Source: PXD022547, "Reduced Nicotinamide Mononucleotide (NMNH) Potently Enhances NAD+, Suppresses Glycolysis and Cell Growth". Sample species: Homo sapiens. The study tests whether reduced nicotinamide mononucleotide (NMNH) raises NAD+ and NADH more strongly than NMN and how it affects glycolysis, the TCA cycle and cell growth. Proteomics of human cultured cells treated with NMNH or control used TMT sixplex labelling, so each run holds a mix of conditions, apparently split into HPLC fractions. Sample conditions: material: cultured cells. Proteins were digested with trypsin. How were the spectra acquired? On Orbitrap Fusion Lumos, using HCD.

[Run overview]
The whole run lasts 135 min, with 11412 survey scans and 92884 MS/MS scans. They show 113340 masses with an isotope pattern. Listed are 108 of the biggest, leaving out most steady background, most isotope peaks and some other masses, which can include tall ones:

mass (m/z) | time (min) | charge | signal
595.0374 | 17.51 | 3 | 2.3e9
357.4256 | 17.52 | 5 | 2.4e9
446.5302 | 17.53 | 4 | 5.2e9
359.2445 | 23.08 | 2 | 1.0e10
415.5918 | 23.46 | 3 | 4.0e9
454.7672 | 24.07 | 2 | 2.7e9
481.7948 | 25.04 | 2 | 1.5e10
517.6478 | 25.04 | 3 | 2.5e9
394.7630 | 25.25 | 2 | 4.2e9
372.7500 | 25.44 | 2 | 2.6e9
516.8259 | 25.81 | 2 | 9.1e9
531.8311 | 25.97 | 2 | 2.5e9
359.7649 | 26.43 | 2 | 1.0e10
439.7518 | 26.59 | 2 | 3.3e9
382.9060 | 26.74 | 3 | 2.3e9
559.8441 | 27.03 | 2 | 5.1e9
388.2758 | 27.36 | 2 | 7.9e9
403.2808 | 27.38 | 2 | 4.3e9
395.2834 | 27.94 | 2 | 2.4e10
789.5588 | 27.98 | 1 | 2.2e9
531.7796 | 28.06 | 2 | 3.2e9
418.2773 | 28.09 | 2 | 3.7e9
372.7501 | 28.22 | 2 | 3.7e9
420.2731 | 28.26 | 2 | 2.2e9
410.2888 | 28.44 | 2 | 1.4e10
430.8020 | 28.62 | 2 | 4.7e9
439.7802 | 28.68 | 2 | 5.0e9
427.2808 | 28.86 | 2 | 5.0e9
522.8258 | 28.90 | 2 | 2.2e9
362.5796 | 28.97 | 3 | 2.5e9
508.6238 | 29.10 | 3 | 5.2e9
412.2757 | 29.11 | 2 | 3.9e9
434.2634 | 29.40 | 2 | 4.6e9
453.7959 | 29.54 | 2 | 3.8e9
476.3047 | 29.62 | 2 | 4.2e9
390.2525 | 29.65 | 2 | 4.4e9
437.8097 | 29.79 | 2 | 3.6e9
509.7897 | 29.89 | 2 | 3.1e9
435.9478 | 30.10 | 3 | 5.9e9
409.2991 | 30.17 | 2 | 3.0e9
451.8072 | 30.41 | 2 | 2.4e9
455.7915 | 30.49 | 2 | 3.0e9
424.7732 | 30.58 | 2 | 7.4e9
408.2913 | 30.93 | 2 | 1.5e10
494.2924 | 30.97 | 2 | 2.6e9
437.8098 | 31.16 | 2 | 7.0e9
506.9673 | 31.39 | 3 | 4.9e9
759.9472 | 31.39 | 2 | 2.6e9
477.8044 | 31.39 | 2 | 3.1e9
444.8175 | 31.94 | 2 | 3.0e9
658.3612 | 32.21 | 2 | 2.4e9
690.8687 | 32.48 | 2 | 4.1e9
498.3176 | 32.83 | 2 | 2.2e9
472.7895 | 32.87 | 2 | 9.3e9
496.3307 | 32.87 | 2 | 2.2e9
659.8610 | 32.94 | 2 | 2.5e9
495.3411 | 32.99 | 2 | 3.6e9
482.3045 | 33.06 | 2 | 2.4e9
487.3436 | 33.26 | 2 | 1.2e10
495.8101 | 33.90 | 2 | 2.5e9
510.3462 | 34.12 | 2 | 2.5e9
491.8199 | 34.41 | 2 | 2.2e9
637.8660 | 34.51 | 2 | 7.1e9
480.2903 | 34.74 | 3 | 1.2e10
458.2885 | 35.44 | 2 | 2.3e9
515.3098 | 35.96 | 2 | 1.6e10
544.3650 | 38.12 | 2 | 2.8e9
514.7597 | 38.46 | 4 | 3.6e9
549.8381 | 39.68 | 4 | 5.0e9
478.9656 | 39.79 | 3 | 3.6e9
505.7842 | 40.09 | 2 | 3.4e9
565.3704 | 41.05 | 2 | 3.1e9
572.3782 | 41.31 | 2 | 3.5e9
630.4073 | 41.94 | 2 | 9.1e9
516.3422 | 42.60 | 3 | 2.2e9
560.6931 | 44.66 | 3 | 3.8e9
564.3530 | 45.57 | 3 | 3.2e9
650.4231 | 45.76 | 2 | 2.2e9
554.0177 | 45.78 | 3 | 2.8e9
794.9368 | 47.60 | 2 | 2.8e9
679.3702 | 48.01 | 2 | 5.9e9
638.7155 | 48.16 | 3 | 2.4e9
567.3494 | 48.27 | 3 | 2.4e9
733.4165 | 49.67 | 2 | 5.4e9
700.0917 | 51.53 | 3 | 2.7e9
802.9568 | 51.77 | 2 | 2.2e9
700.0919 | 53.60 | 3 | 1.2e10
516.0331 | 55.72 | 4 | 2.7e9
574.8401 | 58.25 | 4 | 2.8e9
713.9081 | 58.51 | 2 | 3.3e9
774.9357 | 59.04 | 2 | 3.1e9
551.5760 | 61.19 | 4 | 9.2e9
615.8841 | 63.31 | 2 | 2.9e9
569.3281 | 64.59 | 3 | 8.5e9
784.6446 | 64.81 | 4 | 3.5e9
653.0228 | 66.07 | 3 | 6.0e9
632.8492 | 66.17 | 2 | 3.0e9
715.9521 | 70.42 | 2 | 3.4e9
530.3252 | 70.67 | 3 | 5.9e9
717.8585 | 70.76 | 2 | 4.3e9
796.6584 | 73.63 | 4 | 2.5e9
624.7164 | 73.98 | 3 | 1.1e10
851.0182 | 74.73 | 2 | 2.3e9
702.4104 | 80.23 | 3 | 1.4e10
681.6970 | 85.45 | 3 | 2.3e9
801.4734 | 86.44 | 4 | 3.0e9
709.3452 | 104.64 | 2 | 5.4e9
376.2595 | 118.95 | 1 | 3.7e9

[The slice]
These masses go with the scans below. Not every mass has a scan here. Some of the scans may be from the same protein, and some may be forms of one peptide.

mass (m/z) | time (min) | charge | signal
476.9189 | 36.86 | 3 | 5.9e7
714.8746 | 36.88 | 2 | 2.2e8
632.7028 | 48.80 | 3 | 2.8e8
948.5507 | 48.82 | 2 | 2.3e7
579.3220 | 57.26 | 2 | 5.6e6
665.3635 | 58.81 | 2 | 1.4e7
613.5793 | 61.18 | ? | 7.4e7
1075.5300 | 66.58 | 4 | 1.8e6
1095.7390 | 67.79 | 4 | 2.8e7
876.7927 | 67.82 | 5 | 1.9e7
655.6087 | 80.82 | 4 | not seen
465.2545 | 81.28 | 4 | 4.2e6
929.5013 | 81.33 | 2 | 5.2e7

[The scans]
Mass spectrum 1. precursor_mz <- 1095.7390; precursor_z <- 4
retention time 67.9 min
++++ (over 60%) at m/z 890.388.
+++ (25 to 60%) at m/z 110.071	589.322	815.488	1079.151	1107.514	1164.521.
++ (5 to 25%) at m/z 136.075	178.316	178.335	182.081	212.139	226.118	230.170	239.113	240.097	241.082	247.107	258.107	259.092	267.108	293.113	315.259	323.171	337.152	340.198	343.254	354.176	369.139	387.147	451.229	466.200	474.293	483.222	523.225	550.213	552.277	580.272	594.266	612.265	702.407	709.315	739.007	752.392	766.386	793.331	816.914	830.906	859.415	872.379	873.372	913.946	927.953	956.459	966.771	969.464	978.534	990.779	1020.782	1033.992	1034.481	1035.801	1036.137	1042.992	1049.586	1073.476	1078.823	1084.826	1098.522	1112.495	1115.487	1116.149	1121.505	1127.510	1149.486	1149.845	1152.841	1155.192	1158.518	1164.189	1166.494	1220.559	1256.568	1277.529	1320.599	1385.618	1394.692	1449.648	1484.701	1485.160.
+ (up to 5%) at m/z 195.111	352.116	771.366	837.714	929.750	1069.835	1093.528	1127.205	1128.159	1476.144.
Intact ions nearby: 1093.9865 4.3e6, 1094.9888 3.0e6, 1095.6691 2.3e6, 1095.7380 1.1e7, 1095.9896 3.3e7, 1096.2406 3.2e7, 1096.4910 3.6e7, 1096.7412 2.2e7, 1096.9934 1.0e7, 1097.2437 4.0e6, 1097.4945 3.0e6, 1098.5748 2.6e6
Likeliest peptide: (tmt)-LMDILYASEEHEGHTEEPEAEEQAHEQQPPQQEEY [99%]
Fragment annotation: 182.081 y1; 793.331 y6; 890.388 y7; 343.254 b1; 474.293 b2; 589.322 b3; 702.407 b4; 815.488 b5; 1049.586 b7; 1394.692 b10; 766.386 b11 2+; 830.906 b12 2+; 859.415 b13 2+; 927.953 b14 2+; 1042.992 b16 2+; 1107.514 b17 2+; 1220.559 b19 2+; 837.714 b20 3+; 1320.599 b21 2+; 1035.801 b25 3+; 1078.823 b26 3+; 1121.505 b27 3+; 1164.189 b28 3+; 293.113 y2-H2O; 550.213 y4-H2O; 872.379 y7-H2O; 873.372 y7-NH3; 969.464 b15-H2O 2+; 1033.992 b16-H2O 2+; 1476.144 b24-NH3 2+; 315.259 a1; 195.111 PP internal; 226.118 QP internal; 239.113 HT internal; 240.097 EQ-H2O internal; 241.082 EE-H2O internal; 258.107 EQ internal; 259.092 EE internal; 267.108 EH internal; 323.171 QPP internal; 354.176 QQP internal; 369.139 EEQ-H2O internal; 387.147 EEQ internal; 451.229 QQPP internal; 466.200 EQAH internal; 483.222 EQQP internal; 523.225 HEQQ internal; 580.272 PPQQE internal; 612.265 PQQEE internal; 709.315 PPQQEE internal; 110.071 imm H; 136.075 imm Y; 230.170 tag ion; 1036.137 b25 3+ M+1; 1079.151 b26 3+ M+1; 1164.521 b28 3+ M+1

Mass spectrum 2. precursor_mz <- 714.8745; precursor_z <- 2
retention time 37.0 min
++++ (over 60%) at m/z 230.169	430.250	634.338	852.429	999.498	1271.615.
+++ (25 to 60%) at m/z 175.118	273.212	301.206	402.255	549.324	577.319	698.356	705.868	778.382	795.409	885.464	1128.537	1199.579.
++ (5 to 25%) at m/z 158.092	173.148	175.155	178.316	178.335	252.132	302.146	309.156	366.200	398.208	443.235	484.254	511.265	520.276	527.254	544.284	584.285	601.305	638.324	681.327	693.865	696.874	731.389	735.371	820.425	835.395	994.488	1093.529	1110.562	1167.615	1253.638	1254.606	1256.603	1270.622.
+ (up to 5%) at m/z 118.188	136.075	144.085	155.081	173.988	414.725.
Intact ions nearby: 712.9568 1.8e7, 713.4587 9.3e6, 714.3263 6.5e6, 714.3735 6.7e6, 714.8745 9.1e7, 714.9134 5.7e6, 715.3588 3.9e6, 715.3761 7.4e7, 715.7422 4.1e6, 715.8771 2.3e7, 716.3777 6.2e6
Likeliest peptide: (tmt)-AEFGPPGPGAGSR [99%]
Fragment annotation: 175.118 y1; 544.284 y6; 601.305 y7; 698.356 y8; 795.409 y9; 398.208 y9 2+; 852.429 y10; 999.498 y11; 1128.537 y12; 301.206 b1; 430.250 b2; 577.319 b3; 634.338 b4; 731.389 b5; 885.464 b7; 158.092 y1-NH3; 302.146 y3-NH3; 527.254 y6-NH3; 681.327 y8-NH3; 778.382 y9-NH3; 835.395 y10-NH3; 273.212 a1; 402.255 a2; 549.324 a3; 705.868 parent-H2O 2+; 155.081 GP internal; 252.132 GPP internal; 309.156 GPPG internal; 230.169 tag ion

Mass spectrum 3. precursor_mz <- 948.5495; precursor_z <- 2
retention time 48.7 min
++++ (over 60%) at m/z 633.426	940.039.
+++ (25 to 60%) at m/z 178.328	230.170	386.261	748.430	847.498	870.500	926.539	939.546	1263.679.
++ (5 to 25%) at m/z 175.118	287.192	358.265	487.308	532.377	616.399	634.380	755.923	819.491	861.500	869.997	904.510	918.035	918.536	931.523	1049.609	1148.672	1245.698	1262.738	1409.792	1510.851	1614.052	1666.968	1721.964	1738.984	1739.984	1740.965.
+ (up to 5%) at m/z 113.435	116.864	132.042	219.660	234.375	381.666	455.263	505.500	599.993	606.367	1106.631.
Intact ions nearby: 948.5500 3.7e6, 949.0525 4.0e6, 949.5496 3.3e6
Likeliest peptide: (tmt)-GVTFNVTTVDTK(tmt)R [99%]
Fragment annotation: 175.118 y1; 532.377 y2; 633.426 y3; 1049.609 y7; 1262.738 y9; 1409.792 y10; 1510.851 y11; 755.923 y11 2+; 287.192 b1; 386.261 b2; 487.308 b3; 634.380 b4; 748.430 b5; 847.498 b6; 1148.672 b9; 1263.679 b10; 1721.964 b12; 861.500 b12 2+; 616.399 y3-NH3; 1245.698 y9-NH3; 931.523 b7-NH3; 358.265 a2; 819.491 a6; 939.546 parent-H2O 2+; 940.039 parent-NH3 2+; 230.170 tag ion

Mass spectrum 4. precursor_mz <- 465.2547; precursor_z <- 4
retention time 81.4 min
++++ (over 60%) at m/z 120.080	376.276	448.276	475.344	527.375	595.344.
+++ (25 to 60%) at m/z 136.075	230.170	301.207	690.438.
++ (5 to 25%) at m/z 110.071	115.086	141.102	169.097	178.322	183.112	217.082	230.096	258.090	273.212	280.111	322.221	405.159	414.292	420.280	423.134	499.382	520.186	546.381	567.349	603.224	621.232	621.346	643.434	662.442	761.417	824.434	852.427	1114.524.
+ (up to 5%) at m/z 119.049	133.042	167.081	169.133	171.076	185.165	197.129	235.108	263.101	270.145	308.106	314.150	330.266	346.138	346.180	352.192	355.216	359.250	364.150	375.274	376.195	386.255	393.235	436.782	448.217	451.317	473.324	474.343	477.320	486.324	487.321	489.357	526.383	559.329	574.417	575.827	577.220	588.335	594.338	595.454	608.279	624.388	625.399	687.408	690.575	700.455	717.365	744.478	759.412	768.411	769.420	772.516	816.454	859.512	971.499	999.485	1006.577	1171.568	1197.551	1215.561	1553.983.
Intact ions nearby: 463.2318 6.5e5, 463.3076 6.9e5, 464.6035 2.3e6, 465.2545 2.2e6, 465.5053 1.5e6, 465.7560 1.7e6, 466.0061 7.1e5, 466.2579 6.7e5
Likeliest peptide: (tmt)-AFFPC(cam)FDTPAVK(tmt) [99%]
Fragment annotation: 376.276 y1; 475.344 y2; 546.381 y3; 643.434 y4; 322.221 y4 2+; 744.478 y5; 859.512 y6; 1006.577 y7; 301.207 b1; 448.276 b2; 595.344 b3; 852.427 b5; 1114.524 b7; 1215.561 b8; 359.250 y1-NH3; 1197.551 b8-H2O; 273.212 a1; 420.280 a2; 567.349 a3; 824.434 a5; 141.102 PA-CO internal; 169.097 PA internal; 217.082 DT internal; 230.096 PC(cam)-CO internal; 235.108 FD-CO internal; 258.090 PC(cam) internal; 263.101 FD internal; 270.145 TPA internal; 280.111 C(cam)F-CO internal; 308.106 C(cam)F internal; 346.138 FDT-H2O internal; 364.150 FDT internal; 405.159 FPC(cam) internal; 423.134 C(cam)FD internal; 520.186 PC(cam)FD internal; 621.232 PC(cam)FDT internal; 120.080 imm F; 133.042 imm C(cam); 230.170 tag ion

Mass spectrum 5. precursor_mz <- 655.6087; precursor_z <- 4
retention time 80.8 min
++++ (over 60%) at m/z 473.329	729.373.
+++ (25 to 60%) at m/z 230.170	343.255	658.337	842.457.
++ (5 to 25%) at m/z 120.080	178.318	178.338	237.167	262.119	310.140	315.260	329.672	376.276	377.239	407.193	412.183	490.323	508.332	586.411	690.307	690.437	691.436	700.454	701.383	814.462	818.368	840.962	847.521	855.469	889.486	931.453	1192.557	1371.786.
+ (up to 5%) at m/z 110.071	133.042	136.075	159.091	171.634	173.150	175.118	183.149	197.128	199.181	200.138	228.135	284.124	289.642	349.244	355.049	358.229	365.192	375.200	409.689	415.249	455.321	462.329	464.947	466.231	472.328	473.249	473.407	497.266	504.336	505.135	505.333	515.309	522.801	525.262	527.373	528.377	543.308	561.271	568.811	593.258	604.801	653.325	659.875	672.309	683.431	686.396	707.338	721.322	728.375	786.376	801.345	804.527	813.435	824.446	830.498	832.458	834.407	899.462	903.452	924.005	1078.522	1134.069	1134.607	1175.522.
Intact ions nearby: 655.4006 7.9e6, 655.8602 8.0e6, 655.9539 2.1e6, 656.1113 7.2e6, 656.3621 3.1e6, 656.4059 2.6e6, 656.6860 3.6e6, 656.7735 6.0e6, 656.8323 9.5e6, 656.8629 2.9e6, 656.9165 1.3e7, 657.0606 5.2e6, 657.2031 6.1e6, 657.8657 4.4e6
Likeliest peptide: (tmt)-QGQDAIPPPDPGEQIFNLPK(tmt) [99%]
Fragment annotation: 376.276 y1; 473.329 y2; 237.167 y2 2+; 586.411 y3; 700.454 y4; 847.521 y5; 1371.786 y10; 686.396 y10 2+; 840.962 y13 2+; 889.486 y14 2+; 358.229 b1; 415.249 b2; 543.308 b3; 658.337 b4; 729.373 b5; 842.457 b6; 455.321 y2-H2O; 683.431 y4-NH3; 830.498 y5-NH3; 832.458 y13-NH3 2+; 824.446 b6-H2O; 515.309 a3; 814.462 a6; 200.138 NL-CO internal; 228.135 NL internal; 262.119 FN internal; 284.124 PGE internal; 310.140 PPD internal; 375.200 IFN internal; 407.193 PPPD internal; 412.183 PGEQ internal; 593.258 PPDPGE internal; 120.080 imm F; 230.170 tag ion

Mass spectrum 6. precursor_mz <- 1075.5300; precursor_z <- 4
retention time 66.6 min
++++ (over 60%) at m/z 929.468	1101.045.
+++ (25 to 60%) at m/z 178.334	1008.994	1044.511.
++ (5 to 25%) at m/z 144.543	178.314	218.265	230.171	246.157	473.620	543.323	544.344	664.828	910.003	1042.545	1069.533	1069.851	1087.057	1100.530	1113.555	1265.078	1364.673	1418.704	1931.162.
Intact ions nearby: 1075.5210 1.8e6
Likeliest peptide: TEAGAETRSPGK(tmt)AEAESDALPDDTVIESEALPSDIAAEAR [60%]
Fragment annotation: 246.157 y2; 929.468 y9; 1042.545 y10; 1100.530 y30 3+; 1008.994 b18 2+; 1044.511 b19 2+; 1101.045 b20 2+; 1364.673 b25 2+; 230.171 tag ion

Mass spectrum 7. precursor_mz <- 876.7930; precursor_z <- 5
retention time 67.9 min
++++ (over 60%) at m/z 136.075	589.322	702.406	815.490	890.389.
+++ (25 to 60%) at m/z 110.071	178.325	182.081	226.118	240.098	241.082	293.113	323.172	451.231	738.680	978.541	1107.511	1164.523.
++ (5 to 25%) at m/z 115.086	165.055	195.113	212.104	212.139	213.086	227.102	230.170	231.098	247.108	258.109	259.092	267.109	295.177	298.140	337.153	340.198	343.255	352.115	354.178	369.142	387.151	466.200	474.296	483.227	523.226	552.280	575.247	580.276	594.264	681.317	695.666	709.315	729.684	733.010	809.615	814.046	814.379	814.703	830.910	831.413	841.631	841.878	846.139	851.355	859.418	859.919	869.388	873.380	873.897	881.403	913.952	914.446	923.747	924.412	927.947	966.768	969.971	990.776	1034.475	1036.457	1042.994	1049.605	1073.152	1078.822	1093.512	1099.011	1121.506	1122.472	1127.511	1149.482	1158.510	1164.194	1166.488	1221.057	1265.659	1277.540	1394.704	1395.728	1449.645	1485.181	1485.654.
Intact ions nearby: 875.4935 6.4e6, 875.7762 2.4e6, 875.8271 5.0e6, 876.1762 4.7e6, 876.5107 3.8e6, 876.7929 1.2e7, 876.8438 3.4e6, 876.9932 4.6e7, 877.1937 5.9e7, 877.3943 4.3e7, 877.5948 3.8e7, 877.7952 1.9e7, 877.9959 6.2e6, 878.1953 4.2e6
The same neutral mass as scan 1, in a different charge state and at about the same time. Shared peaks include that scan's b14 2+, b16 2+, b17 2+, b26 3+, b27 3+, b28 3+, y1 and y7.
Likeliest peptide: (tmt)-LMDILYASEEHEGHTEEPEAEEQAHEQQPPQQEEY [99%]
Fragment annotation: 182.081 y1; 890.389 y7; 343.255 b1; 474.296 b2; 589.322 b3; 702.406 b4; 815.490 b5; 978.541 b6; 1265.659 b9; 1394.704 b10; 830.910 b12 2+; 859.418 b13 2+; 927.947 b14 2+; 1042.994 b16 2+; 695.666 b16 3+; 1107.511 b17 2+; 738.680 b17 3+; 814.046 b19 3+; 923.747 b22 3+; 1078.822 b26 3+; 1121.506 b27 3+; 1164.194 b28 3+; 293.113 y2-H2O; 873.380 parent-NH3 5+; 195.113 PP internal; 213.086 TE-H2O internal; 226.118 QP internal; 227.102 EP internal; 231.098 TE internal; 240.098 EQ-H2O internal; 241.082 EE-H2O internal; 258.109 EQ internal; 259.092 EE internal; 267.109 EH internal; 298.140 PEA internal; 323.172 QPP internal; 354.178 QQP internal; 369.142 EEQ-H2O internal; 387.151 EEQ internal; 451.231 QQPP internal; 523.226 HEQQ internal; 580.276 PPQQE internal; 709.315 PPQQEE internal; 110.071 imm H; 136.075 imm Y; 230.170 tag ion; 814.379 b19 3+ M+1; 831.413 b12 2+ M+1; 859.919 b13 2+ M+1; 1164.523 b28 3+ M+1

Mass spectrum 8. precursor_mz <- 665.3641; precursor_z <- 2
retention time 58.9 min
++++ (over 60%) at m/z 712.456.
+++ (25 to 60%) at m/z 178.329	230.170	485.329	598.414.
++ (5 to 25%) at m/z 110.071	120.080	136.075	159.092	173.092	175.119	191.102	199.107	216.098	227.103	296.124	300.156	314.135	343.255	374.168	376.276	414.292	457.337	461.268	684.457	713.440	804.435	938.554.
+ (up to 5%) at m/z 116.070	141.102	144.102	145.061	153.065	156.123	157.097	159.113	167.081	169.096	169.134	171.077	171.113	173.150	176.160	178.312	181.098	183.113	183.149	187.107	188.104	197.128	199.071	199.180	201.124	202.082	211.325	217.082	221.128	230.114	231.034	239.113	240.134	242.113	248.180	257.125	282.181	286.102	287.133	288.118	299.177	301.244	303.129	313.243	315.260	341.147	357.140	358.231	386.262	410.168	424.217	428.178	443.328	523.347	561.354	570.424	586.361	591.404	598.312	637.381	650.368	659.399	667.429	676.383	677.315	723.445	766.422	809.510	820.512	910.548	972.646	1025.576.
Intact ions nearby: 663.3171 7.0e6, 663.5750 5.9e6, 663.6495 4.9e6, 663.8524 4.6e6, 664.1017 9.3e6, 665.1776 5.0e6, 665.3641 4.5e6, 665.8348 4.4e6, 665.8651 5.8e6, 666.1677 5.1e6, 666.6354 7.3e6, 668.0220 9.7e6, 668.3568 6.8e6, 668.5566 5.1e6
Likeliest peptide: (tmt)-LAALNPESNTA [99%]
Fragment annotation: 191.102 y2; 343.255 b1; 414.292 b2; 485.329 b3; 598.414 b4; 712.456 b5; 809.510 b6; 938.554 b7; 1025.576 b8; 173.092 y2-H2O; 287.133 y3-H2O; 288.118 y3-NH3; 374.168 y4-H2O; 315.260 a1; 457.337 a3; 684.457 a5; 296.124 PES-H2O internal; 303.129 SNT internal; 314.135 PES internal; 341.147 NPE internal; 428.178 NPES internal; 230.170 tag ion

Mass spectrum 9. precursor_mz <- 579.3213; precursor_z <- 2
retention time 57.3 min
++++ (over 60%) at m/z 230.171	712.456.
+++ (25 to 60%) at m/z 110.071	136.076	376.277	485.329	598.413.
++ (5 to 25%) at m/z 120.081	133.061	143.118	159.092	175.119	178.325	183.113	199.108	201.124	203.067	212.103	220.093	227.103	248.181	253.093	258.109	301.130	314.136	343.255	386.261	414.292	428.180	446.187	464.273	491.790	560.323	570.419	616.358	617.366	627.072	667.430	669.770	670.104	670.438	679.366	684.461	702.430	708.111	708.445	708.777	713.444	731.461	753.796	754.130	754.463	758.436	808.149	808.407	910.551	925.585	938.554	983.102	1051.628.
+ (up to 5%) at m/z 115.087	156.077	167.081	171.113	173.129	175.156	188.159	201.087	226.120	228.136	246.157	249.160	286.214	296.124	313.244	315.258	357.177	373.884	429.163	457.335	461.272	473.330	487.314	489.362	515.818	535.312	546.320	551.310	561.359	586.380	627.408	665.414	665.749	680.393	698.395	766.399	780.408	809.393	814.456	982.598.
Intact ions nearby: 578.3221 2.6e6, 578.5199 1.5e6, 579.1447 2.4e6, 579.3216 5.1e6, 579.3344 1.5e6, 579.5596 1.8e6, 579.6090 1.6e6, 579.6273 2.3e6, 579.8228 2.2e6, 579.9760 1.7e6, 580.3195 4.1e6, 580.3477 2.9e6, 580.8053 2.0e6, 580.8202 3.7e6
Relative to scan 8, the neutral mass is about 172.09 Da lighter. Shared peaks include that scan's b1, b2, b3, b4, b5 and b7.
Likeliest peptide: (tmt)-LAALNPESN [99%]
Fragment annotation: 133.061 y1; 220.093 y2; 446.187 y4; 343.255 b1; 414.292 b2; 485.329 b3; 598.413 b4; 712.456 b5; 938.554 b7; 203.067 y2-NH3; 428.180 y4-H2O; 429.163 y4-NH3; 315.258 a1; 457.335 a3; 570.419 a4; 684.461 a5; 910.551 a7; 296.124 PES-H2O internal; 314.136 PES internal; 230.171 tag ion

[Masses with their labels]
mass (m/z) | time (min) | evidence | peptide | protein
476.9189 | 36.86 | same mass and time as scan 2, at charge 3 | (tmt)-AEFGPPGPGAGSR | RNPEP
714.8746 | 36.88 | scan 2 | (tmt)-AEFGPPGPGAGSR | RNPEP
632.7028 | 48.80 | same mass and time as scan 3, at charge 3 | (tmt)-GVTFNVTTVDTK(tmt)R | CLIC1
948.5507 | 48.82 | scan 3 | (tmt)-GVTFNVTTVDTK(tmt)R | CLIC1
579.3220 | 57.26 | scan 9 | (tmt)-LAALNPESN | CLIC1
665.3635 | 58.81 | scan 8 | (tmt)-LAALNPESNTA | CLIC1
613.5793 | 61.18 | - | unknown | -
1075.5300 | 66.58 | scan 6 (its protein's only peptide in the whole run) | TEAGAETRSPGK(tmt)AEAESDALPDDTVIESEALPSDIAAEAR (uncertain) | DDX24, if the peptide is right (rests on one peptide)
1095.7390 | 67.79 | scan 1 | (tmt)-LMDILYASEEHEGHTEEPEAEEQAHEQQPPQQEEY | MAPRE2
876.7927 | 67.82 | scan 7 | (tmt)-LMDILYASEEHEGHTEEPEAEEQAHEQQPPQQEEY | MAPRE2
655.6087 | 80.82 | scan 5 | (tmt)-QGQDAIPPPDPGEQIFNLPK(tmt) | MAPRE2
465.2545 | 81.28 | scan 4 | (tmt)-AFFPC(cam)FDTPAVK(tmt) | RNPEP
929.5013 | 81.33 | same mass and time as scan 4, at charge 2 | (tmt)-AFFPC(cam)FDTPAVK(tmt) | RNPEP

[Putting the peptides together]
- Scans 1, 5 and 7: 2 peptides of Microtubule-associated protein RP/EB family member 2 (MAPRE2, Q15555). These scans cover residues 174-193 and 293-327 of its 327 residues.
- Scans 2 and 4: 2 peptides of Aminopeptidase B (RNPEP, Q9H4A4). These scans cover residues 45-57 and 177-188 of its 650 residues.
- Scans 3, 8 and 9: 3 peptides of Chloride intracellular channel protein 1 (CLIC1, O00299). These scans cover residues 38-50 and 96-106 of its 241 residues.